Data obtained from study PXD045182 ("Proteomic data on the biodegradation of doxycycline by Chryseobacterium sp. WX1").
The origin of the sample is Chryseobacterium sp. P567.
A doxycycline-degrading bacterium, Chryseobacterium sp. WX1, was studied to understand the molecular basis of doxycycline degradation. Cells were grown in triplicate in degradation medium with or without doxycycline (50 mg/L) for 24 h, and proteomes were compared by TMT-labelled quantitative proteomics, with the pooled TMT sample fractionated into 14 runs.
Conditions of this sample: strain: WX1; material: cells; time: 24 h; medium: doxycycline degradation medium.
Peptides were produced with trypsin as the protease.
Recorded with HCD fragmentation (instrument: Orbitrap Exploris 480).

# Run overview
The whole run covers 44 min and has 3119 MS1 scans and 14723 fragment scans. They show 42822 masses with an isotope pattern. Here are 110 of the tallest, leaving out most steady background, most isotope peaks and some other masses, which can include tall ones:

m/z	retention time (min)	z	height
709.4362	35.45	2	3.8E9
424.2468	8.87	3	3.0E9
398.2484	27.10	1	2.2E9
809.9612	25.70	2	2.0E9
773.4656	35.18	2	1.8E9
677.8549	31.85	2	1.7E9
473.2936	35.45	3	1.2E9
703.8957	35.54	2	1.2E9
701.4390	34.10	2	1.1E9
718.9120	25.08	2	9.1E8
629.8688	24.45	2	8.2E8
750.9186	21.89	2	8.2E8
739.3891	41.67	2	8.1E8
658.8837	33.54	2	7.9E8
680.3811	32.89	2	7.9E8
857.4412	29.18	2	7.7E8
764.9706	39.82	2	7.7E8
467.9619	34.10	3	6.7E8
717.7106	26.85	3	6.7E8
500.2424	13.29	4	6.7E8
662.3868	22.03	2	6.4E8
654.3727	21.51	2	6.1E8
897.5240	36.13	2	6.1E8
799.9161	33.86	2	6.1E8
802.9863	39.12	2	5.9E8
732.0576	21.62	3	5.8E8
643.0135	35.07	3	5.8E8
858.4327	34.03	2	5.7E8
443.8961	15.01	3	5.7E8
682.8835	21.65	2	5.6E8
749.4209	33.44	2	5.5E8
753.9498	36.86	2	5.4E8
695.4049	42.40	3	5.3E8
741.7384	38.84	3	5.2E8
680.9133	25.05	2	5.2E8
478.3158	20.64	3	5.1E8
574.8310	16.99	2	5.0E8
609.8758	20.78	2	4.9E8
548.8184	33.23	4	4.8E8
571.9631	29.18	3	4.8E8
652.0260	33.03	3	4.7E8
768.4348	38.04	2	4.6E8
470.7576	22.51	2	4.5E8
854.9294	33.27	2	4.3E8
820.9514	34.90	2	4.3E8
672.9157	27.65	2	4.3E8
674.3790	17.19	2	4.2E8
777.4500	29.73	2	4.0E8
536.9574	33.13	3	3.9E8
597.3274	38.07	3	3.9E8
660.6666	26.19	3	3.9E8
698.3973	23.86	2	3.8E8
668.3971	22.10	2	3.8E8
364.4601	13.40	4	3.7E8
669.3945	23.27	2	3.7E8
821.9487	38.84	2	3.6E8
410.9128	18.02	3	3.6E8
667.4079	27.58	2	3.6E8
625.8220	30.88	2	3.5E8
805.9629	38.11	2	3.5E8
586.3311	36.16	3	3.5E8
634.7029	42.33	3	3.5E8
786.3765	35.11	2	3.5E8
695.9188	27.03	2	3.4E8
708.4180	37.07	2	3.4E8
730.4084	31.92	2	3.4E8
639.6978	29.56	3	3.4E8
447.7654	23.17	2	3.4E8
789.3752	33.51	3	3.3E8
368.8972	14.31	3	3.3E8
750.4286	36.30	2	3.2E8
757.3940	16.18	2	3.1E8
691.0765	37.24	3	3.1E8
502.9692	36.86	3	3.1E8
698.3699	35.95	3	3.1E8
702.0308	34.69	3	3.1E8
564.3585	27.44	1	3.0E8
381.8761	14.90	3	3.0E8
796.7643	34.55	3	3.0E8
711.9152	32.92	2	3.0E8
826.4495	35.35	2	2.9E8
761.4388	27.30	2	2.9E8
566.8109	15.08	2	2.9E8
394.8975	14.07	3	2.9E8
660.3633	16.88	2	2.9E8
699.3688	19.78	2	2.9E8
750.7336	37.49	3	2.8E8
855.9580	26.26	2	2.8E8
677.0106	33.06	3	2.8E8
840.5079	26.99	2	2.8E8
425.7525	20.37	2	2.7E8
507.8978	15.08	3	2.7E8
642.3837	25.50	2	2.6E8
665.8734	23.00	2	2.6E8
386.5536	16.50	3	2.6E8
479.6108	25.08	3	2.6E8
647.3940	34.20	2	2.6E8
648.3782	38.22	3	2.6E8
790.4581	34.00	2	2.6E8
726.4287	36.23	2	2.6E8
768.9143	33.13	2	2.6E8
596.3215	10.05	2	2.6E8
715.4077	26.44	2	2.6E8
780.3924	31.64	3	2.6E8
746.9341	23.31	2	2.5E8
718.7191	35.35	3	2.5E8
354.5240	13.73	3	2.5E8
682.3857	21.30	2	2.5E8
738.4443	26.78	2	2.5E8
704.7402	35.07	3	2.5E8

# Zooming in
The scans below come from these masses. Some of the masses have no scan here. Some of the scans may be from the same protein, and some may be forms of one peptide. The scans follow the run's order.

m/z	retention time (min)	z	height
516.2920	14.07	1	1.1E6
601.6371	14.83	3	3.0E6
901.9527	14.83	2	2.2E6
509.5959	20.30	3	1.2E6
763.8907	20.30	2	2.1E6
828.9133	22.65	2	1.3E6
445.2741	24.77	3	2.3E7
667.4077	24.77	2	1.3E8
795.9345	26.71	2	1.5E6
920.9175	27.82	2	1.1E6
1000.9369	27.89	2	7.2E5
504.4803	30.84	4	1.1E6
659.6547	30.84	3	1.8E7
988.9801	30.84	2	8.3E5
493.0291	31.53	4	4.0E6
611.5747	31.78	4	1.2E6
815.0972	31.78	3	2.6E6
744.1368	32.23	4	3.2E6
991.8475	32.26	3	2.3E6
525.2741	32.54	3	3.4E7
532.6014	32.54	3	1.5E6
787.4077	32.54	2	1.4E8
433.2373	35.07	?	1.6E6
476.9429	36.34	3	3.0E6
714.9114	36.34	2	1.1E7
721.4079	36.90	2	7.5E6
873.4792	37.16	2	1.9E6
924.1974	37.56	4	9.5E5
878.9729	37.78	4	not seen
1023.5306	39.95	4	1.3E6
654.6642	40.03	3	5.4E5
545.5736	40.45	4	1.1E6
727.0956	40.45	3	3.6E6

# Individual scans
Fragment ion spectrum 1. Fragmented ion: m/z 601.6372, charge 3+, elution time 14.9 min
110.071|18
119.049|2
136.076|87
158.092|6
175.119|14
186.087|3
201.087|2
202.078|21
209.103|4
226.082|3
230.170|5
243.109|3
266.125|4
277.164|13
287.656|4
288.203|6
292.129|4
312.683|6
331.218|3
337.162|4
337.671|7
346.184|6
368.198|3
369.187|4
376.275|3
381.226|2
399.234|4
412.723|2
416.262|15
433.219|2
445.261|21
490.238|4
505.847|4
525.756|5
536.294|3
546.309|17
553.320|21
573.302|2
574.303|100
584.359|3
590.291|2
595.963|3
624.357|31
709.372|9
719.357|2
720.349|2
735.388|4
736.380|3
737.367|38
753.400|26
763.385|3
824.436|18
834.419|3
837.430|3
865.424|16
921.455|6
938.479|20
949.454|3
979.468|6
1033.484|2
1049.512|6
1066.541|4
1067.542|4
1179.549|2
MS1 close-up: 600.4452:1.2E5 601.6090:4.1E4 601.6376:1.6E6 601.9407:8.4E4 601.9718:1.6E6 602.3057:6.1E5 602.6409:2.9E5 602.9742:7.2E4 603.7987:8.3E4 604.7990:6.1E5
Ranked matches:
1. [TMT6plex]-TNEYQNAEAHQLR (99%)
Marked peaks: 110.07 is imm. H | 136.08 is imm. Y | 158.09 is y1-17 | 175.12 is y1 | 186.09 is int. NA | 201.09 is int. AE | 209.10 is int. AH | 230.17 is tag ion | 243.11 is int. QN | 266.13 is int. HQ | 277.16 is y4(2+) | 288.20 is y2 | 292.13 is int. YQ | 312.68 is y5(2+) | 331.22 is b1 | 337.16 is int. AHQ | 368.20 is y6-18(2+) | 399.23 is y3-17 | 412.72 is y7(2+) | 416.26 is y3 | 445.26 is b2 | 536.29 is y4-17 | 546.31 is a3 | 553.32 is y4 | 574.30 is b3 | 595.96 is precursor-17(3+) | 624.36 is y5 | 709.37 is a4 | 719.36 is b4-18 | 735.39 is y6-18 | 736.38 is y6-17 | 737.37 is b4 | 753.40 is y6 | 824.44 is y7 | 837.43 is a5 | 865.42 is b5 | 921.46 is y8-17 | 938.48 is y8 | 979.47 is b6 | 1033.48 is b7-17 | 1049.51 is y9-17 | 1066.54 is y9 | 1067.54 is y9 isotope | 1179.55 is b8

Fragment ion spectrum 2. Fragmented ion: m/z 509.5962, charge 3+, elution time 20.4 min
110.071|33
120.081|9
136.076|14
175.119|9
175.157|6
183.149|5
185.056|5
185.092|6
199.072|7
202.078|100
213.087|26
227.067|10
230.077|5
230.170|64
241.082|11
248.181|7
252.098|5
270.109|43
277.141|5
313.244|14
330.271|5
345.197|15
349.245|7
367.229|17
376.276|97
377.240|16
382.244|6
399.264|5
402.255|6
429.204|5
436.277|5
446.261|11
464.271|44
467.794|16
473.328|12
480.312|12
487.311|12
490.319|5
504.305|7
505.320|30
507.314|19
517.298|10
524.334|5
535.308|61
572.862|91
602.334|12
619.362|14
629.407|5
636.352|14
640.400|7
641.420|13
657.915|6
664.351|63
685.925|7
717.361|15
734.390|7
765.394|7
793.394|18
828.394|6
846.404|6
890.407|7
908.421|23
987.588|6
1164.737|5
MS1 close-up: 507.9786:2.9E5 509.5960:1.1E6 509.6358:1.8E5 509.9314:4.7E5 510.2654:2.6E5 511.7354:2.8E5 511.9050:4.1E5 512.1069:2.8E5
Ranked matches:
1. [TMT6plex]-FSAEEDNEK[TMT6plex] (99%)
Marked peaks: 120.08 is imm. F | 230.08 is int. DN | 230.17 is tag ion | 349.25 is a1 | 376.28 is y1 | 377.24 is b1 | 436.28 is a2 | 446.26 is b2-18 | 464.27 is b2 | 487.31 is y2-18 | 505.32 is y2 | 507.31 is a3 | 517.30 is b3-18 | 535.31 is b3 | 602.33 is y3-17 | 619.36 is y3 | 636.35 is a4 | 664.35 is b4 | 717.36 is y4-17 | 734.39 is y4 | 765.39 is a5 | 793.39 is b5 | 846.40 is y5-17 | 890.41 is b6-18 | 908.42 is b6

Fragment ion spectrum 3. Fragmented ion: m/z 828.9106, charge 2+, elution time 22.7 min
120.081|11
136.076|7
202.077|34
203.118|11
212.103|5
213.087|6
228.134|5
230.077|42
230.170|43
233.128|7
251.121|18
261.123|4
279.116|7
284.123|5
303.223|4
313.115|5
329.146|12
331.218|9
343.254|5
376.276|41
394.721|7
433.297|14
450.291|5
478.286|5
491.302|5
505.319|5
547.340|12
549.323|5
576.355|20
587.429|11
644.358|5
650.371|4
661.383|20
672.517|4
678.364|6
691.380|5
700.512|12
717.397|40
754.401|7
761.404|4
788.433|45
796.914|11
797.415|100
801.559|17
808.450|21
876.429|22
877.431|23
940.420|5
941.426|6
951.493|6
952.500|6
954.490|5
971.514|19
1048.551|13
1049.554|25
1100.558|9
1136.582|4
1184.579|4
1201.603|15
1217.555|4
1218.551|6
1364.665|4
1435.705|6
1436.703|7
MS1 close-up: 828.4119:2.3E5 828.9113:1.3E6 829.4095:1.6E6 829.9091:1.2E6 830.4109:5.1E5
Ranked matches:
1. [TMT6plex]-TFAEM[Oxidation]DPEDK[TMT6plex] (99%)
Marked peaks: 120.08 is imm. F | 230.17 is tag ion | 303.22 is a1 | 331.22 is b1 | 376.28 is y1 | 450.29 is a2 | 478.29 is b2 | 491.30 is y2 | 549.32 is b3 | 650.37 is a4 | 678.36 is b4 | 717.40 is y4 | 761.40 is b5-64 | 796.91 is precursor-64(2+) | 876.43 is b6-64 | 877.43 is b6-64 isotope | 940.42 is b6 | 1217.56 is b9-64 | 1218.55 is b9-64 isotope

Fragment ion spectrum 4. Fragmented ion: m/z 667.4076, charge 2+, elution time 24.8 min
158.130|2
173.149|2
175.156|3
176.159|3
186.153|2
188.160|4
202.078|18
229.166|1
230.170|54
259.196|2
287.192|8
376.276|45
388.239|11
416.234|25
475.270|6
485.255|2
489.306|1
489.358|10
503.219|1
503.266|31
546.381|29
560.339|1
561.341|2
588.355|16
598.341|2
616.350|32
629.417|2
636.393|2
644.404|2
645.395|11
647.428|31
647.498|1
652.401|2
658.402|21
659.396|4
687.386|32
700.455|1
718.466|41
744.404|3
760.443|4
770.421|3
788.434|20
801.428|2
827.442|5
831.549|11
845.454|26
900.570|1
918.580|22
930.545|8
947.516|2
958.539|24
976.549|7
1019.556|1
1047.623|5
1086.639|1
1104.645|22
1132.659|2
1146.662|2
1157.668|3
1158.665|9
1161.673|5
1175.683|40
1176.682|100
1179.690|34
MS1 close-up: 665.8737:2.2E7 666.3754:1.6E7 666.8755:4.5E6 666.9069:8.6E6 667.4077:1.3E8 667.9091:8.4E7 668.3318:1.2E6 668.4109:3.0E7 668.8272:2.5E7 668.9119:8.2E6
Ranked matches:
1. [TMT6plex]-GESIATGIK[TMT6plex] (99%)
Marked peaks: 230.17 is tag ion | 259.20 is a1 | 287.19 is b1 | 376.28 is y1 | 388.24 is a2 | 416.23 is b2 | 475.27 is a3 | 485.26 is b3-18 | 489.36 is y2 | 503.27 is b3 | 546.38 is y3 | 588.36 is a4 | 598.34 is b4-18 | 616.35 is b4 | 629.42 is y4-18 | 647.43 is y4 | 658.40 is precursor-18(2+) | 659.40 is a5 | 687.39 is b5 | 700.46 is y5-18 | 718.47 is y5 | 760.44 is a6 | 770.42 is b6-18 | 788.43 is b6 | 827.44 is b7-18 | 831.55 is y6 | 845.45 is b7 | 900.57 is y7-18 | 918.58 is y7 | 930.55 is a8 | 958.54 is b8 | 1047.62 is y8

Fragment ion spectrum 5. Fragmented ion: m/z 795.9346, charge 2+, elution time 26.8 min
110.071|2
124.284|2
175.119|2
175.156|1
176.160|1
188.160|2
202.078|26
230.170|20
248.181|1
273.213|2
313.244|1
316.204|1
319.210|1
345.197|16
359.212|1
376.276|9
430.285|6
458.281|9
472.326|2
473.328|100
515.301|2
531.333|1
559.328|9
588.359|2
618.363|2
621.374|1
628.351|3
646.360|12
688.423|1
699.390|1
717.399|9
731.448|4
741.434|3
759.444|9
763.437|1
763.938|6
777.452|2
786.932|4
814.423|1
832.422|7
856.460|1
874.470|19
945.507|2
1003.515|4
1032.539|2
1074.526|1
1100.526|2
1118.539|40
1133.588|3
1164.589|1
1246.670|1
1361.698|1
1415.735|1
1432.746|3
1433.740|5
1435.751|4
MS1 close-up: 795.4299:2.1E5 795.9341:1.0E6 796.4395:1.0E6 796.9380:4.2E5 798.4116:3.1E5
Ranked matches:
1. [TMT6plex]-DITSLN[Deamidated]EDPK[TMT6plex] (50%)
2. [TMT6plex]-DLTSLN[Deamidated]EDPK[TMT6plex] (50%)
These differ only by I and L, which have the same mass.
Marked peaks (first sequence): 230.17 is tag ion | 345.20 is b1 | 376.28 is y1 | 430.29 is a2 | 458.28 is b2 | 473.33 is y2 | 531.33 is a3 | 559.33 is b3 | 588.36 is y3 | 618.36 is a4 | 628.35 is b4-18 | 646.36 is b4 | 699.39 is y4-18 | 717.40 is y4 | 731.45 is a5 | 741.43 is b5-18 | 759.44 is b5 | 786.93 is precursor-18(2+) | 832.42 is y5 | 856.46 is b6-18 | 874.47 is b6 | 945.51 is y6 | 1003.52 is b7 | 1032.54 is y7 | 1100.53 is b8-18 | 1118.54 is b8 | 1133.59 is y8 | 1246.67 is y9

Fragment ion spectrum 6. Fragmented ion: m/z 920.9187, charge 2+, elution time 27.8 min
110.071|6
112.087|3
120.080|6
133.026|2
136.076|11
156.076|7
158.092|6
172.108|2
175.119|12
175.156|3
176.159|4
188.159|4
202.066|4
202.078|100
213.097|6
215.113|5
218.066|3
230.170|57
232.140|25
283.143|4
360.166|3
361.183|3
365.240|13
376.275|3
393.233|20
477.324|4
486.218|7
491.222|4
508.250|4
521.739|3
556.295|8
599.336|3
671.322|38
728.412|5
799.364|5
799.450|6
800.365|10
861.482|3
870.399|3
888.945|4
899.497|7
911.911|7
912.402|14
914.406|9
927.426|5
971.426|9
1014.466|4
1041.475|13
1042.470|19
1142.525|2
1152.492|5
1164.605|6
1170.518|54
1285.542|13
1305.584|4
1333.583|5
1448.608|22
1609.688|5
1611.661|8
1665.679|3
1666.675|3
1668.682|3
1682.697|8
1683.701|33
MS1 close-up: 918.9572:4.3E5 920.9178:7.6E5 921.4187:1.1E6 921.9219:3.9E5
Ranked matches:
1. [TMT6plex]-YYDENGAQYFEGR (99%)
Marked peaks: 112.09 is imm. R-17 | 120.08 is imm. F | 136.08 is imm. Y | 158.09 is y1-17 | 175.12 is y1 | 215.11 is y2-17 | 230.17 is tag ion | 232.14 is y2 | 361.18 is y3 | 365.24 is a1 | 393.23 is b1 | 491.22 is y4-17 | 508.25 is y4 | 556.30 is b2 | 671.32 is b3 | 799.36 is y6 | 800.37 is b4 | 870.40 is y7 | 911.91 is precursor-18(2+) | 912.40 is precursor-17(2+) | 914.41 is b5 | 927.43 is y8 | 971.43 is b6 | 1014.47 is a7 | 1041.48 is y9 | 1042.47 is b7 | 1142.53 is a8 | 1152.49 is y10-18 | 1170.52 is b8 | 1285.54 is y11 | 1305.58 is a9 | 1333.58 is b9 | 1448.61 is y12 | 1609.69 is b11

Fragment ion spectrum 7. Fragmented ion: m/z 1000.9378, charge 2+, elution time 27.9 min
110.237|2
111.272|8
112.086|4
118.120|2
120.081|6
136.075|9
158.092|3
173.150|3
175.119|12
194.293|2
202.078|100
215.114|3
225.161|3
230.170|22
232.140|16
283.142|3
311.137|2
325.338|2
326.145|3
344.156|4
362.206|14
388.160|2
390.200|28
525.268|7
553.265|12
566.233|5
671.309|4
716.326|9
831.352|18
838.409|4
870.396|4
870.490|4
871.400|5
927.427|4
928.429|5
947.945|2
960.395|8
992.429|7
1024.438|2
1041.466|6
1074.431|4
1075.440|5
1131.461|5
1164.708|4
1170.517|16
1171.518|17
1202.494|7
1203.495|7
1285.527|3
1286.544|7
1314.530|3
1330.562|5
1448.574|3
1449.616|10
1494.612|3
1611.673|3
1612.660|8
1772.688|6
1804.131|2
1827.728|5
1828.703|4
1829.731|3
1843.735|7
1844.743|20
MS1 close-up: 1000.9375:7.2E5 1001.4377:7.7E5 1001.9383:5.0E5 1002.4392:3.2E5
Relative to scan 6, the neutral mass is about 160.04 Da heavier. The peaks in common include scan 6's y1, y2, y7, y8, y9 and y11. Shifted by that mass: scan 6's b1 to 553.27 (b2 here), b2 to 716.33 (b3 here), b3 to 831.35 (b4 here), b4 to 960.40 (b5 here), b5 to 1074.43 (b6 here).
Ranked matches:
1. [TMT6plex]-C[Carbamidomethyl]YYDENGAQYFEGR (99%)
Marked peaks: 112.09 is imm. R-17 | 120.08 is imm. F | 136.08 is imm. Y | 158.09 is y1-17 | 175.12 is y1 | 215.11 is y2-17 | 230.17 is tag ion | 232.14 is y2 | 283.14 is int. YF-28 | 311.14 is int. YF | 344.16 is y3-17 | 362.21 is a1 | 390.20 is b1 | 525.27 is a2 | 553.27 is b2 | 671.31 is y5 | 716.33 is b3 | 831.35 is b4 | 870.40 is y7 | 927.43 is y8 | 960.40 is b5 | 992.43 is precursor-17(2+) | 1024.44 is y9-17 | 1041.47 is y9 | 1074.43 is b6 | 1075.44 is b6 isotope | 1131.46 is b7 | 1170.52 is y10 | 1171.52 is y10 isotope | 1202.49 is b8 | 1203.50 is b8 isotope | 1285.53 is y11 | 1330.56 is b9 | 1611.67 is y13

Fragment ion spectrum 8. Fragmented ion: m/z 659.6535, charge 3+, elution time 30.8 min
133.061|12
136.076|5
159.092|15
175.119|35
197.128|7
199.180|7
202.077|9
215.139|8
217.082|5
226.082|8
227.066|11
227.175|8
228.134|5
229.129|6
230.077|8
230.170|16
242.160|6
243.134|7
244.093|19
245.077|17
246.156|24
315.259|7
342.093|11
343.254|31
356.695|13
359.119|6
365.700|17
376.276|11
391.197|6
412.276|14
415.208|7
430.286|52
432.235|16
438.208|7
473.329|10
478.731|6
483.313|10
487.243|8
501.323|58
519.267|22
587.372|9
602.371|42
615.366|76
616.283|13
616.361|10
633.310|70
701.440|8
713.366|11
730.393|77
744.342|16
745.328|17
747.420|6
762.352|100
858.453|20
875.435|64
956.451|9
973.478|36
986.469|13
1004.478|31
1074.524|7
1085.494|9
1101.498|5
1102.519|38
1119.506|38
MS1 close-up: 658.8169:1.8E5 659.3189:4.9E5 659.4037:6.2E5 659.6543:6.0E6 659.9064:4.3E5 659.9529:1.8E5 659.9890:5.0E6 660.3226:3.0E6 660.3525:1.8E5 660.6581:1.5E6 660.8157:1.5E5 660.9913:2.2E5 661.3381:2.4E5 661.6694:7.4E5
Ranked matches:
1. [TMT6plex]-LSANDQDELENSWAR (99%)
Marked peaks: 159.09 is imm. W | 175.12 is y1 | 215.14 is int. EL-28 | 217.08 is int. DE-28 | 227.07 is int. DE-18 | 229.13 is y2-17 | 230.08 is int. ND | 230.17 is tag ion | 243.13 is int. EL | 244.09 is int. DQ | 245.08 is int. DE | 246.16 is y2 | 315.26 is a1 | 343.25 is b1 | 359.12 is int. DQD | 412.28 is b2-18 | 415.21 is y3-17 | 430.29 is b2 | 432.24 is y3 | 473.33 is a3 | 483.31 is b3-18 | 501.32 is b3 | 519.27 is y4 | 587.37 is a4 | 615.37 is b4 | 616.28 is y5-17 | 633.31 is y5 | 713.37 is b5-17 | 730.39 is b5 | 744.34 is y6-18 | 745.33 is y6-17 | 762.35 is y6 | 858.45 is b6 | 875.44 is y7 | 956.45 is b7-17 | 973.48 is b7 | 986.47 is y8-18 | 1004.48 is y8 | 1074.52 is a8 | 1085.49 is b8-17 | 1101.50 is y9-18 | 1102.52 is b8 | 1119.51 is y9

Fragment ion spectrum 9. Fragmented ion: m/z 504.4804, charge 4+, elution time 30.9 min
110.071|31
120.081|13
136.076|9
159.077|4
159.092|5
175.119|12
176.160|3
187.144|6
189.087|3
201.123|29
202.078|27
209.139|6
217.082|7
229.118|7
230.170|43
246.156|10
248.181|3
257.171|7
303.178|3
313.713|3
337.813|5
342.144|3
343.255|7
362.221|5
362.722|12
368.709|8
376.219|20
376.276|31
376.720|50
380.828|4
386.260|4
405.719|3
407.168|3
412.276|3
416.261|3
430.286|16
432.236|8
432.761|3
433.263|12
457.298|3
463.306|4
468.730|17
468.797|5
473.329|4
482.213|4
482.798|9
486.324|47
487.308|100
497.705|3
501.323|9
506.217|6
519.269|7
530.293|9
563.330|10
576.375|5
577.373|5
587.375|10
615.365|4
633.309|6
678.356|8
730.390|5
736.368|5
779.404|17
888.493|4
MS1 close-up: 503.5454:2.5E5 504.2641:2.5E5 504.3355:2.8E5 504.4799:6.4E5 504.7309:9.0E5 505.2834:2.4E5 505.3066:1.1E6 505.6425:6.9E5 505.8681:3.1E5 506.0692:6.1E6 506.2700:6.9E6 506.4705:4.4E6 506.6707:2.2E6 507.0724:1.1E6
Ranked matches:
1. [TMT6plex]-LSANDQDELENSWAR with a calcium ion in place of two protons (+37.947 Da) (unlocalised) (40%)
2. none of these (60%)
Marked peaks: 159.09 is imm. W | 175.12 is y1 | 230.17 is tag ion | 246.16 is y2 | 343.26 is b1 | 412.28 is b2-18 | 430.29 is b2 | 432.24 is y3 | 473.33 is a3 | 501.32 is b3 | 519.27 is y4 | 587.38 is a4 | 615.37 is b4 | 633.31 is y5 | 730.39 is b5

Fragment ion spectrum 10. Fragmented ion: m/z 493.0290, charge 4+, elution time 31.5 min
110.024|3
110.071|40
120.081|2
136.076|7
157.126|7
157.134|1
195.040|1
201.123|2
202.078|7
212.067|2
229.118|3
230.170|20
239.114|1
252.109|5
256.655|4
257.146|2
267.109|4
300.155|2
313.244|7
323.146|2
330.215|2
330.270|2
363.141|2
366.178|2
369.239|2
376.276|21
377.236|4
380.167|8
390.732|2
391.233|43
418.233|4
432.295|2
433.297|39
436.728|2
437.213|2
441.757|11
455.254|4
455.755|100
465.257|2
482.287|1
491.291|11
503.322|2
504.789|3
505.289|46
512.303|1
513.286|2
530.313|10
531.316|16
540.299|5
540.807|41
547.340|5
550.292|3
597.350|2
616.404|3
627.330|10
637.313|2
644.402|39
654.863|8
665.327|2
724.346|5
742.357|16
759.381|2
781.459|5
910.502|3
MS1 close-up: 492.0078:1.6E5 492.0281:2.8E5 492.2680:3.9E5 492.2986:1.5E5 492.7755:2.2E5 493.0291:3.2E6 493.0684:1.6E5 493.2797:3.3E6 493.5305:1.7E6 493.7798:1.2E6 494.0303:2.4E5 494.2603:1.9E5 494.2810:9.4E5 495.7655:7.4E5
Ranked matches:
1. [TMT6plex]-GMLIHEVALDNNGK[TMT6plex] (99%)
Marked peaks: 110.07 is imm. H | 201.12 is int. EV-28 | 229.12 is int. EV | 230.17 is tag ion | 239.11 is int. HE-28 | 267.11 is int. HE | 300.16 is int. EVA | 366.18 is int. HEV | 376.28 is y1 | 391.23 is b5(2+) | 418.23 is b2 | 433.30 is y2 | 437.21 is int. HEVA | 455.76 is b6(2+) | 503.32 is a3 | 505.29 is b7(2+) | 531.32 is b3 | 540.81 is b8(2+) | 547.34 is y3 | 597.35 is b9(2+) | 616.40 is a4 | 644.40 is b4 | 654.86 is b10(2+) | 759.38 is y5-17 | 781.46 is b5 | 910.50 is b6

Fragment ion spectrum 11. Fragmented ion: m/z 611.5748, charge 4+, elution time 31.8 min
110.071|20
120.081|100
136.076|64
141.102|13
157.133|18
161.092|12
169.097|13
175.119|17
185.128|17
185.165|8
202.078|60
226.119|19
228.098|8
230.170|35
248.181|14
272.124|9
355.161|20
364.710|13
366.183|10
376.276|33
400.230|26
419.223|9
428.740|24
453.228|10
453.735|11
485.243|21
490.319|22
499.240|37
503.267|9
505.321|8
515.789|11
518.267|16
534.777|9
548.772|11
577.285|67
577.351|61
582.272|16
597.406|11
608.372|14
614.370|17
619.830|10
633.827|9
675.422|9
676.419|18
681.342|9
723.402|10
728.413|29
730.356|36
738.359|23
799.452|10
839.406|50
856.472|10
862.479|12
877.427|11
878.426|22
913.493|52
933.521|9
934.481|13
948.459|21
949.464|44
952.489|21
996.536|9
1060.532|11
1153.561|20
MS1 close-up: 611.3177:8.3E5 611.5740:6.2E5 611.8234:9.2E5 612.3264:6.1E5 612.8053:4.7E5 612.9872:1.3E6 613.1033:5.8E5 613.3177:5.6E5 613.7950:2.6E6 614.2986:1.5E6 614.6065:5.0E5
Ranked matches:
1. [TMT6plex]-HLQN[Deamidated]GGC[Carbamidomethyl]VGIFPAGEVSNK[TMT6plex] (98%)
Marked peaks: 110.07 is imm. H | 120.08 is imm. F | 226.12 is int. PAG | 230.17 is tag ion | 355.16 is int. PAGE | 376.28 is y1 | 419.22 is b6(2+) | 490.32 is y2 | 499.24 is b7(2+) | 515.79 is y8(2+) | 548.77 is b8(2+) | 577.29 is b9(2+) | 577.35 is y3 | 608.37 is b3 | 633.83 is b10(2+) | 676.42 is y4 | 723.40 is b4 | 862.48 is y6 | 933.52 is y7 | 1153.56 is b9

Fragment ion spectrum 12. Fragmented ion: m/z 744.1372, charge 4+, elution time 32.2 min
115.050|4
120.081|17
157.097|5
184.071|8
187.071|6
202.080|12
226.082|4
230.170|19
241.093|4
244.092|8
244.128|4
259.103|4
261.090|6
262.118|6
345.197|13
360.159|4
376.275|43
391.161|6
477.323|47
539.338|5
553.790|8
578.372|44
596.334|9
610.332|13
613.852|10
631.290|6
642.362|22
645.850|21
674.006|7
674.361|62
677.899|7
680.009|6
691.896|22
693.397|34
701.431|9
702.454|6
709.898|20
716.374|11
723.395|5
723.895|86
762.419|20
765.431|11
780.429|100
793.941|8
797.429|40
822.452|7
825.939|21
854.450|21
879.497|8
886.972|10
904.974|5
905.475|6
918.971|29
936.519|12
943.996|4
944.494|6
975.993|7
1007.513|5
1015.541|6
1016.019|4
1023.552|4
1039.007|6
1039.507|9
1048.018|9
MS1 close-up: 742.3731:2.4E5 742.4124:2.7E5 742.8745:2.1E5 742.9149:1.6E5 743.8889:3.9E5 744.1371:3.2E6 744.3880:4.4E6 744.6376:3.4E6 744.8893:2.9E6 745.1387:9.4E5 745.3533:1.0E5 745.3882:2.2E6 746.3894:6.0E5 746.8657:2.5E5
Ranked matches:
1. [TMT6plex]-DK[TMT6plex]PM[Oxidation]C[Carbamidomethyl]IAGVFGGENSGVSDTTK[TMT6plex] (99%)
Marked peaks: 115.05 is int. GG | 120.08 is imm. F | 157.10 is int. GV | 184.07 is int. NS-18 | 187.07 is int. GE | 202.08 is int. NS | 226.08 is int. EN-18 | 230.17 is tag ion | 241.09 is int. NSG-18 | 244.09 is int. EN | 244.13 is int. SGV | 259.10 is int. NSG | 262.12 is int. FGG | 345.20 is b1 | 376.28 is y1 | 391.16 is int. FGGE | 477.32 is y2 | 553.79 is b5(2+) | 578.37 is y3 | 610.33 is b6(2+) | 645.85 is b7(2+) | 674.36 is b8(2+) | 693.40 is y4 | 702.45 is b2 | 723.90 is b9(2+) | 762.42 is y5-18 | 780.43 is y5 | 797.43 is b10(2+) | 825.94 is b11(2+) | 854.45 is b12(2+) | 879.50 is y6 | 918.97 is b13(2+) | 936.52 is y7 | 975.99 is b14(2+) | 1023.55 is y8 | 1039.01 is b16-18(2+) | 1039.51 is b16-17(2+) | 1048.02 is b16(2+)

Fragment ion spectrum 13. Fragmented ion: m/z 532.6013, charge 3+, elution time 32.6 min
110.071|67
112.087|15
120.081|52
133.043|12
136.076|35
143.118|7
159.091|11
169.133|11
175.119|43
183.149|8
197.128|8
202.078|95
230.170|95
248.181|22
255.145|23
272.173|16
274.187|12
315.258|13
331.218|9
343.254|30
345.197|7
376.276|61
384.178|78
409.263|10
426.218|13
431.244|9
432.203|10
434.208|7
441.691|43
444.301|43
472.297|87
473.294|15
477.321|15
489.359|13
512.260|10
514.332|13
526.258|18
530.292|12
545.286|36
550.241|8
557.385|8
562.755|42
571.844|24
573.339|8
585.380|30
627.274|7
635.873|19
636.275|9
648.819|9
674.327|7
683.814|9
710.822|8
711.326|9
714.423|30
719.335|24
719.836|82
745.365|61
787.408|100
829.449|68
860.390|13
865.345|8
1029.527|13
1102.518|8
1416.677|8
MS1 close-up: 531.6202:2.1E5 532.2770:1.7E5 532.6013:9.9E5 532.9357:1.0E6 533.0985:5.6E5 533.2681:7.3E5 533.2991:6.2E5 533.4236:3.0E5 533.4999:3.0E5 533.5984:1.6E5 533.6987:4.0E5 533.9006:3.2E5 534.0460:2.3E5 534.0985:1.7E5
Ranked matches:
1. [TMT6plex]-LEIEDAELC[Carbamidomethyl]PR, carrying a sodium ion in place of a proton (+21.982 Da) at an undetermined site (90%)
Marked peaks: 112.09 is imm. R-17 | 133.04 is imm. C(cam) | 175.12 is y1 | 230.17 is tag ion | 255.15 is y2-17 | 272.17 is y2 | 315.26 is a1 | 343.25 is b1 | 384.18 is y6(2+) | 432.20 is y3 | 441.69 is y7(2+) | 444.30 is a2 | 472.30 is b2 | 545.29 is y4 | 557.39 is a3 | 562.76 is y9(2+) | 585.38 is b3 | 627.27 is y10(2+) | 714.42 is b4 | 829.45 is b5 | 865.35 is y7-17

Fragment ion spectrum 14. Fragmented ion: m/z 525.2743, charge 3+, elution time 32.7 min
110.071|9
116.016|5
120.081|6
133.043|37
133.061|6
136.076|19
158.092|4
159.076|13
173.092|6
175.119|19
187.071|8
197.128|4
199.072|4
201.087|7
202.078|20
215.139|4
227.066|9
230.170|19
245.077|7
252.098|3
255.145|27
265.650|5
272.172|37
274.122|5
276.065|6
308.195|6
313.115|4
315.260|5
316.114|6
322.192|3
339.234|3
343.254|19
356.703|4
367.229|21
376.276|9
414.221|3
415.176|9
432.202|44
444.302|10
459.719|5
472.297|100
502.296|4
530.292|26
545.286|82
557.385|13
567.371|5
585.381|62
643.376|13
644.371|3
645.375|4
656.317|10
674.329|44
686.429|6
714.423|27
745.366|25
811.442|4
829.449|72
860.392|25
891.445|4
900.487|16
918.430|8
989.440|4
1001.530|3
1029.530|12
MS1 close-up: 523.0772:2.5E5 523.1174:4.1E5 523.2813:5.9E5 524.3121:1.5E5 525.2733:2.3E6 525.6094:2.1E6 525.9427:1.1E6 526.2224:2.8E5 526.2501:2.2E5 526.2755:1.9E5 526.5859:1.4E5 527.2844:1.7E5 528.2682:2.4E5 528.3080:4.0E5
Against scan 13, this peptide measures about 21.98 Da lighter. The peaks in common include scan 13's b2, b3, b4, b5, y1, y2, y3 and y4.
Ranked matches:
1. [TMT6plex]-LEIEDAELC[Carbamidomethyl]PR (99%)
Marked peaks: 133.04 is imm. C(cam) | 158.09 is y1-17 | 159.08 is int. DA-28 | 173.09 is int. AE-28 | 175.12 is y1 | 187.07 is int. DA | 201.09 is int. AE | 227.07 is int. ED-18 | 230.17 is tag ion | 245.08 is int. ED | 255.15 is y2-17 | 272.17 is y2 | 274.12 is int. LC[Carbamidomethyl] | 315.26 is a1 | 316.11 is int. EDA | 343.25 is b1 | 415.18 is y3-17 | 432.20 is y3 | 444.30 is a2 | 472.30 is b2 | 545.29 is y4 | 557.39 is a3 | 567.37 is b3-18 | 585.38 is b3 | 656.32 is y5-18 | 674.33 is y5 | 686.43 is a4 | 714.42 is b4 | 745.37 is y6 | 811.44 is b5-18 | 829.45 is b5 | 860.39 is y7 | 900.49 is b6 | 989.44 is y8 | 1001.53 is a7 | 1029.53 is b7

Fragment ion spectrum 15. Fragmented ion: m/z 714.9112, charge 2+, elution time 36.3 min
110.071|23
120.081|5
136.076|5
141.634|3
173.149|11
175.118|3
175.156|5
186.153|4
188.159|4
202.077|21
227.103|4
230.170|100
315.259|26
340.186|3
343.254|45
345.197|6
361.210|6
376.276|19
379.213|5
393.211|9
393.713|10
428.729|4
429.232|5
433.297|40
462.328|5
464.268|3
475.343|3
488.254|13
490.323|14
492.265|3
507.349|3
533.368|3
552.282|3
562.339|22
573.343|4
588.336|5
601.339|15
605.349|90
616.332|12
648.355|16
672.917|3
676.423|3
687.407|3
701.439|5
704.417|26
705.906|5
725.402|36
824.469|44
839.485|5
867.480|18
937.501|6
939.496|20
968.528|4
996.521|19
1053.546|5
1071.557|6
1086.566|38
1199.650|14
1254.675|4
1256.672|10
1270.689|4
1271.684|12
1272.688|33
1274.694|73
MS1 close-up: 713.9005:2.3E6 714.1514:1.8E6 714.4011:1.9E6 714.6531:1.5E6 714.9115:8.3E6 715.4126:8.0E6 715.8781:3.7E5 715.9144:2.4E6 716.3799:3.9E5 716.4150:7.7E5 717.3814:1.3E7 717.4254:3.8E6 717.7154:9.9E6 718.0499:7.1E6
Ranked matches:
1. [TMT6plex]-LFDVYEGK[TMT6plex] (99%)
Marked peaks: 120.08 is imm. F | 136.08 is imm. Y | 230.17 is tag ion | 315.26 is a1 | 343.25 is b1 | 376.28 is y1 | 433.30 is y2 | 462.33 is a2 | 490.32 is b2 | 562.34 is y3 | 605.35 is b3 | 676.42 is a4 | 704.42 is b4 | 705.91 is precursor-18(2+) | 725.40 is y4 | 824.47 is y5 | 839.49 is a5 | 867.48 is b5 | 939.50 is y6 | 968.53 is a6 | 996.52 is b6 | 1053.55 is b7 | 1086.57 is y7

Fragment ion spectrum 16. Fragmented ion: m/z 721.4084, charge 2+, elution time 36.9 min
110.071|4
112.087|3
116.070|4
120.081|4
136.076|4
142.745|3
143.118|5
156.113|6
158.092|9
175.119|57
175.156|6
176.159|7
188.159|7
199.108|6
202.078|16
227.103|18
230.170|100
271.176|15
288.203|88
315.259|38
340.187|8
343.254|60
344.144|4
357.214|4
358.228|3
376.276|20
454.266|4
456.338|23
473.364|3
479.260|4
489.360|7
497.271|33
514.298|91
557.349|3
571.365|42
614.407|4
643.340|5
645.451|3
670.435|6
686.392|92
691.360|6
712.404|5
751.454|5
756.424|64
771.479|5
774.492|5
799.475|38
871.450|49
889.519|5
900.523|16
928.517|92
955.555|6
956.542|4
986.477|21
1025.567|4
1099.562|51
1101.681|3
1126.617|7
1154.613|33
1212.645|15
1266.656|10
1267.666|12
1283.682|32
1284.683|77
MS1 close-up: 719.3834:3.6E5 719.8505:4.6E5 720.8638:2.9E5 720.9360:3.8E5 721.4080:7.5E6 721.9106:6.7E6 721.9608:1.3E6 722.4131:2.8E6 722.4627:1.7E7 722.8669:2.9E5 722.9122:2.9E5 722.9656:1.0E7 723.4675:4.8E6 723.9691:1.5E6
Ranked matches:
1. [TMT6plex]-IIDDLEPELR (99%)
Marked peaks: 112.09 is imm. R-17 | 158.09 is y1-17 | 175.12 is y1 | 199.11 is int. EP-28 | 227.10 is int. EP | 230.17 is tag ion | 271.18 is y2-17 | 288.20 is y2 | 315.26 is a1 | 340.19 is int. LEP | 343.25 is b1 | 344.14 is int. IDD | 456.34 is b2 | 497.27 is y4-17 | 514.30 is y4 | 571.37 is b3 | 643.34 is y5 | 686.39 is b4 | 712.40 is precursor-18(2+) | 756.42 is y6 | 771.48 is a5 | 799.48 is b5 | 871.45 is y7 | 900.52 is a6 | 928.52 is b6 | 986.48 is y8 | 1025.57 is b7 | 1099.56 is y9 | 1126.62 is a8 | 1154.61 is b8

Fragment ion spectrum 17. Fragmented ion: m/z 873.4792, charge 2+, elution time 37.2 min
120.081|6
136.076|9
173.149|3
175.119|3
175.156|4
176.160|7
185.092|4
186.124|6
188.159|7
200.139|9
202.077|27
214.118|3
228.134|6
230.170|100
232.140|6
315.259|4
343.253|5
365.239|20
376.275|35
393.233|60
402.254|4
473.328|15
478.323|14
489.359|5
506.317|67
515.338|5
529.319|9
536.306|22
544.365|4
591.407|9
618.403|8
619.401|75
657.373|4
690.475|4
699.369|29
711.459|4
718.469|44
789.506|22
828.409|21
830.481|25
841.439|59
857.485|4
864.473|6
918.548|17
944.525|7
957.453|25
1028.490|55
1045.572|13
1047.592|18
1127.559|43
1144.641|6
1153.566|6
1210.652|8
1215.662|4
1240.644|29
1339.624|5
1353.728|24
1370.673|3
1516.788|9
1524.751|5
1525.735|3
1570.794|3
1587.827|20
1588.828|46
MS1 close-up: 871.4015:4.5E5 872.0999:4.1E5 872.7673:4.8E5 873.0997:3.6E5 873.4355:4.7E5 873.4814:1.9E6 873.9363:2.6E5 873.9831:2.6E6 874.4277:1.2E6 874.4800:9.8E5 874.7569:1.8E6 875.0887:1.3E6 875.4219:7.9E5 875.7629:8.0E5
Ranked matches:
1. [TMT6plex]-YLLVAEEYC[Carbamidomethyl]K[TMT6plex] (99%)
Marked peaks: 136.08 is imm. Y | 230.17 is tag ion | 365.24 is a1 | 376.28 is y1 | 393.23 is b1 | 478.32 is a2 | 506.32 is b2 | 536.31 is y2 | 591.41 is a3 | 619.40 is b3 | 690.48 is a4 | 699.37 is y3 | 718.47 is b4 | 789.51 is b5 | 828.41 is y4 | 864.47 is precursor-18(2+) | 918.55 is b6 | 957.45 is y5 | 1028.49 is y6 | 1047.59 is b7 | 1127.56 is y7 | 1210.65 is b8 | 1240.64 is y8 | 1353.73 is y9 | 1370.67 is b9

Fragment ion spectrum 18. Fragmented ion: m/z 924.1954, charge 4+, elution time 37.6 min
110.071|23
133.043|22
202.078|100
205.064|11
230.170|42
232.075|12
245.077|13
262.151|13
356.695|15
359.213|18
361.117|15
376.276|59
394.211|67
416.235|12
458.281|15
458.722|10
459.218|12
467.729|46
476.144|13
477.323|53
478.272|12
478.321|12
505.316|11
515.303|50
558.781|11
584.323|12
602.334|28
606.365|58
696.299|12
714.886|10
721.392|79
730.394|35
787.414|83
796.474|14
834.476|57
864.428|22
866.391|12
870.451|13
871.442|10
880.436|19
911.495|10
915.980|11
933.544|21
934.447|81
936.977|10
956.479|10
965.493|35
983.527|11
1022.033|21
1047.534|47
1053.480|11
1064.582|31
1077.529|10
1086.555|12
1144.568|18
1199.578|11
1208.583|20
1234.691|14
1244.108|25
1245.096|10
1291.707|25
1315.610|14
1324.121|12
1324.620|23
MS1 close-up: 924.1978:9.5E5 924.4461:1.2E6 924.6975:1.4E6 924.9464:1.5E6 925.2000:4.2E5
Ranked matches:
1. [TMT6plex]-GEVSQGM[Oxidation]IC[Carbamidomethyl]AEDELGLSEDHGGIMVLDETK[TMT6plex] (99%)
Marked peaks: 110.07 is imm. H | 133.04 is imm. C(cam) | 205.06 is int. GM[Oxidation] | 230.17 is tag ion | 232.08 is int. C[Carbamidomethyl]A | 245.08 is int. ED | 361.12 is int. C[Carbamidomethyl]AE | 376.28 is y1 | 416.24 is b2 | 476.14 is int. C[Carbamidomethyl]AED | 477.32 is y2 | 515.30 is b3 | 584.32 is b4-18 | 602.33 is b4 | 606.37 is y3 | 714.89 is y11(2+) | 721.39 is y4 | 730.39 is b5 | 787.41 is b6 | 834.48 is y5 | 870.45 is b7-64 | 871.44 is y14-18(2+) | 880.44 is y14(2+) | 933.54 is y6 | 934.45 is b7 | 936.98 is y15(2+) | 956.48 is y16-18(2+) | 965.49 is y16(2+) | 1022.03 is y17(2+) | 1047.53 is b8 | 1064.58 is y7 | 1086.56 is y18(2+) | 1199.58 is y20-18(2+) | 1208.58 is y20(2+) | 1234.69 is y9 | 1244.11 is y21(2+) | 1291.71 is y10 | 1315.61 is b23(2+) | 1324.12 is y22(2+) | 1324.62 is y22(2+) isotope

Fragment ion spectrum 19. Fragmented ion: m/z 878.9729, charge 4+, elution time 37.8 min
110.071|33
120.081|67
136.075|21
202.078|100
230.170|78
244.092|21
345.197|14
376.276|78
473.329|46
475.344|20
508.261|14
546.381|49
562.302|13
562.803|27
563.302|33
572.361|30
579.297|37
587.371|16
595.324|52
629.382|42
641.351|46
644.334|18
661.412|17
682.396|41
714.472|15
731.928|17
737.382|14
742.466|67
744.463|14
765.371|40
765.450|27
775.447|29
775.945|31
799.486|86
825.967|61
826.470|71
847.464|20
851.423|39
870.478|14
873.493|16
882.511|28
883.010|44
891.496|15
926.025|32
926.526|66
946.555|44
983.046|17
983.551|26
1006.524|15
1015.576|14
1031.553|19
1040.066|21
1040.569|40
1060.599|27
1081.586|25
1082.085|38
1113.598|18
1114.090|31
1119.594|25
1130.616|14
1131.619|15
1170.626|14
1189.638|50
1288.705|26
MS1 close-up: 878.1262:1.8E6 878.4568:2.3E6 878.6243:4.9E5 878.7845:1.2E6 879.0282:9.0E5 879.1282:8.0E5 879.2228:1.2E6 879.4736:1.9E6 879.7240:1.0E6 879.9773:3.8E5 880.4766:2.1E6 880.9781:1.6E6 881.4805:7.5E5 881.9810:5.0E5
Ranked matches:
1. [TMT6plex]-TLQGLGFNEVMNN[Deamidated]SLTSLK[TMT6plex]DETDAVK[TMT6plex] (45%)
2. [TMT6plex]-TLQGLGFNEVMN[Deamidated]NSLTSLK[TMT6plex]DETDAVK[TMT6plex] (40%)
Marked peaks (first sequence): 120.08 is imm. F | 230.17 is tag ion | 376.28 is y1 | 475.34 is y2 | 546.38 is y3 | 572.36 is b3 | 629.38 is b4 | 661.41 is y4 | 682.40 is y8(2+) | 714.47 is a5 | 742.47 is b5 | 799.49 is b6 | 873.49 is y6-18 | 891.50 is y6 | 946.56 is b7 | 1006.52 is y7 | 1060.60 is b8 | 1189.64 is b9 | 1288.71 is b10

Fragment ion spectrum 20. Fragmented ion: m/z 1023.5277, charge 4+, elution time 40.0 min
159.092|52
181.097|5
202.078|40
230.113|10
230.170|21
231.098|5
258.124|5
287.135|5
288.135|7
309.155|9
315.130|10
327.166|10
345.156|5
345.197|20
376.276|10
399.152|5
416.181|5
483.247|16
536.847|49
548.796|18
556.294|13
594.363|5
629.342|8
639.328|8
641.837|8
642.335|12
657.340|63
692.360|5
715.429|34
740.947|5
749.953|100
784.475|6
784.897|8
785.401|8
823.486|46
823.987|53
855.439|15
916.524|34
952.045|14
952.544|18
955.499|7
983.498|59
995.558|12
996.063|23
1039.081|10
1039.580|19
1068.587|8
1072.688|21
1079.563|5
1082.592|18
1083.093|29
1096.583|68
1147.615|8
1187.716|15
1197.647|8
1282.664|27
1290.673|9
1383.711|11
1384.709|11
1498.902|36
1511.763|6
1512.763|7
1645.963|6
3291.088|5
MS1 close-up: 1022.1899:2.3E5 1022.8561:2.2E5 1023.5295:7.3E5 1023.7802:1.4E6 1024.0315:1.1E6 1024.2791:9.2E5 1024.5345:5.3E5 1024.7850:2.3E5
Ranked matches:
1. [TMT6plex]-DPNTPTQIWTQGETESSSAWFPTIDK[TMT6plex]PNQK[TMT6plex] (99%)
Marked peaks: 159.09 is imm. W | 230.11 is int. TQ | 230.17 is tag ion | 231.10 is int. ET | 258.12 is int. AW | 287.14 is int. TQG | 288.14 is int. WT | 309.16 is int. PTQ-18 | 315.13 is int. QGE | 327.17 is int. PTQ | 345.16 is int. SAW | 345.20 is b1 | 376.28 is y1 | 416.18 is int. TQGE | 536.85 is y5(2+) | 556.29 is b3 | 594.36 is y6(2+) | 629.34 is a4 | 639.33 is b4-18 | 657.34 is b4 | 715.43 is y4 | 740.95 is y9-18(2+) | 749.95 is y9(2+) | 784.48 is int. PTIDK[TMT6plex] | 823.49 is y10(2+) | 823.99 is y10(2+) isotope | 855.44 is b6 | 916.52 is y11(2+) | 952.05 is y12(2+) | 952.54 is y12(2+) isotope | 955.50 is a7 | 983.50 is b7 | 995.56 is y13(2+) | 996.06 is y13(2+) isotope | 1039.08 is y14(2+) | 1039.58 is y14(2+) isotope | 1068.59 is a8 | 1072.69 is y5 | 1079.56 is y24(3+) | 1082.59 is y15(2+) | 1083.09 is y15(2+) isotope | 1096.58 is b8 | 1187.72 is y6 | 1197.65 is y17(2+) | 1282.66 is b9 | 1290.67 is y19(2+) | 1383.71 is b10 | 1384.71 is b10 isotope | 1498.90 is y9 | 1511.76 is b11 | 1512.76 is b11 isotope | 1645.96 is y10

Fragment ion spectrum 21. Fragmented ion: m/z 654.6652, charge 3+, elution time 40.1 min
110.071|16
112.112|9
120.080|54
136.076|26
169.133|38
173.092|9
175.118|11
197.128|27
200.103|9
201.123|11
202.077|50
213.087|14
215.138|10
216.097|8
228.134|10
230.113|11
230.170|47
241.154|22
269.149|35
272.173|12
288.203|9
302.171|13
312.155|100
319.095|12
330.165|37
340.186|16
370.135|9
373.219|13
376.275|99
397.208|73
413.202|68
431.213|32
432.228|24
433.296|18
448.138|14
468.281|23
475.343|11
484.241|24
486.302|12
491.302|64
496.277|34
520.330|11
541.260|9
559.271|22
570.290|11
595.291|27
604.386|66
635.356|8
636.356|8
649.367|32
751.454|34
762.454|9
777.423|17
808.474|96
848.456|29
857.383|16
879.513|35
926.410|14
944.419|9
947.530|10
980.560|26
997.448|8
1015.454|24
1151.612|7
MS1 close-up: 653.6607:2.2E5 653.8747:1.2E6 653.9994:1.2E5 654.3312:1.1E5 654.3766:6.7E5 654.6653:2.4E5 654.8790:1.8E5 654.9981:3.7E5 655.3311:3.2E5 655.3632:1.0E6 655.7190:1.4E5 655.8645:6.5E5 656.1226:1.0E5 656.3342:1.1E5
Ranked matches:
1. [TMT6plex]-SN[Deamidated]YFDSAVAQYITPR (98%)
Marked peaks: 120.08 is imm. F | 136.08 is imm. Y | 175.12 is y1 | 230.17 is tag ion | 272.17 is y2 | 373.22 is y3 | 432.23 is b2 | 486.30 is y4 | 595.29 is b3 | 649.37 is y5 | 777.42 is y6 | 848.46 is y7 | 857.38 is b5 | 926.41 is b6-18 | 944.42 is b6 | 947.53 is y8 | 997.45 is b7-18 | 1015.45 is b7

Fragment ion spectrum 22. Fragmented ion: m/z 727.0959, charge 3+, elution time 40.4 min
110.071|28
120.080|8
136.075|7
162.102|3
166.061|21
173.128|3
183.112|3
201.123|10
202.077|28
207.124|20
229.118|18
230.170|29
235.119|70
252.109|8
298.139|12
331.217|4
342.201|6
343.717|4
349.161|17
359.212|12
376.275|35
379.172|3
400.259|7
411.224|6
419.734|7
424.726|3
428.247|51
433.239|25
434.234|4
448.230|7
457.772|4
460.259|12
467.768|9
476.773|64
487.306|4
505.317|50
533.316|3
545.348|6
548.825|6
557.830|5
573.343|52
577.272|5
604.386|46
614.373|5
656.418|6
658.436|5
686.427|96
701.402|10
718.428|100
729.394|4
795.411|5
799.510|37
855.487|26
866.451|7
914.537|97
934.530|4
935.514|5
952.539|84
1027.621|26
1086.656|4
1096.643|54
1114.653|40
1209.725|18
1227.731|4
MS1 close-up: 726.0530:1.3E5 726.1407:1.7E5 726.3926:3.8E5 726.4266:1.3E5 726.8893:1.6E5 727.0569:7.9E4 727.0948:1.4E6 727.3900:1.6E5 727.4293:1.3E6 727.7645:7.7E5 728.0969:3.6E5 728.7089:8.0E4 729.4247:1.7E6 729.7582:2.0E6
Ranked matches:
1. [TMT6plex]-ETLIIDLSIPHNVEK[TMT6plex] (99%)
Marked peaks: 110.07 is imm. H | 173.13 is int. LS-28 | 183.11 is int. LS-18 | 201.12 is int. LS | 207.12 is int. PH-28 | 229.12 is int. ID | 230.17 is tag ion | 235.12 is int. PH | 252.11 is int. HN | 331.22 is a1 | 342.20 is int. IID | 349.16 is int. PHN | 359.21 is b1 | 376.28 is y1 | 419.73 is y5-17(2+) | 428.25 is y5(2+) | 448.23 is int. PHNV | 460.26 is b2 | 467.77 is y6-18(2+) | 476.77 is y6(2+) | 487.31 is y2-18 | 505.32 is y2 | 533.32 is y7(2+) | 545.35 is a3 | 573.34 is b3 | 577.27 is int. PHNVE | 604.39 is y3 | 658.44 is a4 | 686.43 is b4 | 701.40 is y4-17 | 718.43 is y4 | 799.51 is b5 | 855.49 is y5 | 914.54 is b6 | 934.53 is y6-18 | 935.51 is y6-17 | 952.54 is y6 | 1027.62 is b7 | 1086.66 is a8 | 1096.64 is b8-18 | 1114.65 is b8 | 1209.73 is b9-18 | 1227.73 is b9

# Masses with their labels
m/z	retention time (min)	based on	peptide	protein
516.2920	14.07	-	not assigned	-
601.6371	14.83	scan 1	[TMT6plex]-TNEYQNAEAHQLR	Aminopeptidase N (A0A411DJC4)
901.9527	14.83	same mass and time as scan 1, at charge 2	[TMT6plex]-TNEYQNAEAHQLR	Aminopeptidase N (A0A411DJC4)
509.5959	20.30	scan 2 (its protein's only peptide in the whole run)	[TMT6plex]-FSAEEDNEK[TMT6plex]	Polysaccharide biosynthesis protein (A0A3G5YWT3) (rests on one peptide)
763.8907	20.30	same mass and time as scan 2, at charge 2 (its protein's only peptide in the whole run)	[TMT6plex]-FSAEEDNEK[TMT6plex]	Polysaccharide biosynthesis protein (A0A3G5YWT3) (rests on one peptide)
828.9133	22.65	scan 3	[TMT6plex]-TFAEM[Oxidation]DPEDK[TMT6plex]	rdgB
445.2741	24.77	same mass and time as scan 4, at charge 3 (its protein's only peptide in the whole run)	[TMT6plex]-GESIATGIK[TMT6plex]	Bifunctional NAD pyrophosphatase/5'-nucleotidase (A0A411DPU3) (rests on one peptide)
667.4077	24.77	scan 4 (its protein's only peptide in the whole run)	[TMT6plex]-GESIATGIK[TMT6plex]	Bifunctional NAD pyrophosphatase/5'-nucleotidase (A0A411DPU3) (rests on one peptide)
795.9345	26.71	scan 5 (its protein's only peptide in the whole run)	[TMT6plex]-DITSLN[Deamidated]EDPK[TMT6plex] (I or L uncertain)	SusD/RagB family nutrient-binding outer membrane lipoprotein (A0A411DKC1) (rests on one peptide)
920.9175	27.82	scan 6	[TMT6plex]-YYDENGAQYFEGR	rdgB
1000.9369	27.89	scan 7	[TMT6plex]-C[Carbamidomethyl]YYDENGAQYFEGR	rdgB
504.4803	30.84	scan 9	[TMT6plex]-LSANDQDELENSWAR plus a calcium ion in place of two protons (+37.947 Da), site not determined (only a guess)	pheT, if the peptide is right
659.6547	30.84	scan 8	[TMT6plex]-LSANDQDELENSWAR	pheT
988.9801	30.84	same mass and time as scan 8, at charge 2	[TMT6plex]-LSANDQDELENSWAR	pheT
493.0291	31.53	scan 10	[TMT6plex]-GMLIHEVALDNNGK[TMT6plex]	Aminopeptidase N (A0A411DJC4)
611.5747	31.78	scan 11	[TMT6plex]-HLQN[Deamidated]GGC[Carbamidomethyl]VGIFPAGEVSNK[TMT6plex]	Lysophospholipid acyltransferase family protein (A0A411DJ29)
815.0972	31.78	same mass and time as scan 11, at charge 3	[TMT6plex]-HLQN[Deamidated]GGC[Carbamidomethyl]VGIFPAGEVSNK[TMT6plex]	Lysophospholipid acyltransferase family protein (A0A411DJ29)
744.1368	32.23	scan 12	[TMT6plex]-DK[TMT6plex]PM[Oxidation]C[Carbamidomethyl]IAGVFGGENSGVSDTTK[TMT6plex]	pheT
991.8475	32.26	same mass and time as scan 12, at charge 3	[TMT6plex]-DK[TMT6plex]PM[Oxidation]C[Carbamidomethyl]IAGVFGGENSGVSDTTK[TMT6plex]	pheT
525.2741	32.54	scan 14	[TMT6plex]-LEIEDAELC[Carbamidomethyl]PR	pheT
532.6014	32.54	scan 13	[TMT6plex]-LEIEDAELC[Carbamidomethyl]PR + a sodium ion in place of a proton (+21.982 Da) (site open)	pheT
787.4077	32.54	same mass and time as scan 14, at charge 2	[TMT6plex]-LEIEDAELC[Carbamidomethyl]PR	pheT
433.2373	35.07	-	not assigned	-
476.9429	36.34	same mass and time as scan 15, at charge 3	[TMT6plex]-LFDVYEGK[TMT6plex]	pheT
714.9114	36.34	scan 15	[TMT6plex]-LFDVYEGK[TMT6plex]	pheT
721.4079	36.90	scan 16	[TMT6plex]-IIDDLEPELR	Lysophospholipid acyltransferase family protein (A0A411DJ29)
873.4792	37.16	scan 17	[TMT6plex]-YLLVAEEYC[Carbamidomethyl]K[TMT6plex]	hemA
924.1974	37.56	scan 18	[TMT6plex]-GEVSQGM[Oxidation]IC[Carbamidomethyl]AEDELGLSEDHGGIMVLDETK[TMT6plex]	a variant or close relative of pheT
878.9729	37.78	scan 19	[TMT6plex]-TLQGLGFNEVMNN[Deamidated]SLTSLK[TMT6plex]DETDAVK[TMT6plex] (uncertain)	a variant or close relative of pheT
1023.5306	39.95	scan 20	[TMT6plex]-DPNTPTQIWTQGETESSSAWFPTIDK[TMT6plex]PNQK[TMT6plex]	Aminopeptidase N (A0A411DJC4)
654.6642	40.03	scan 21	[TMT6plex]-SN[Deamidated]YFDSAVAQYITPR	Lysophospholipid acyltransferase family protein (A0A411DJ29)
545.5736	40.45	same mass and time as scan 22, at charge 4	[TMT6plex]-ETLIIDLSIPHNVEK[TMT6plex]	hemA
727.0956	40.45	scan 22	[TMT6plex]-ETLIIDLSIPHNVEK[TMT6plex]	hemA

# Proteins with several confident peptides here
- Scans 1, 10 and 20: 3 peptides of Aminopeptidase N (EU348_04220, A0A411DJC4, Chryseobacterium indologenes). These scans cover residues 82-95, 158-187 and 447-459 of its 836 residues.
- Scans 3, 6 and 7: 3 peptides of dITP/XTP pyrophosphatase (rdgB, A0A411DTY2, Chryseobacterium indologenes). These scans cover residues 121-134 and 163-172 of its 193 residues.
- Scans 8, 12, 13, 14, 15, 18 and 19: 6 peptides of Phenylalanine--tRNA ligase beta subunit (pheT, A0A411DMG8, Chryseobacterium indologenes) or of its close relatives. Scan 9 may belong here too.
- Scans 11, 16 and 21: 3 peptides of Lysophospholipid acyltransferase family protein (EU348_03975, A0A411DJ29, Chryseobacterium indologenes). These scans cover residues 151-169, 494-508 and 537-546 of its 613 residues.
- Scans 17 and 22: 2 peptides of Glutamyl-tRNA reductase (hemA, A0A411DRM1, Chryseobacterium indologenes). These scans cover residues 71-80 and 274-288 of its 424 residues.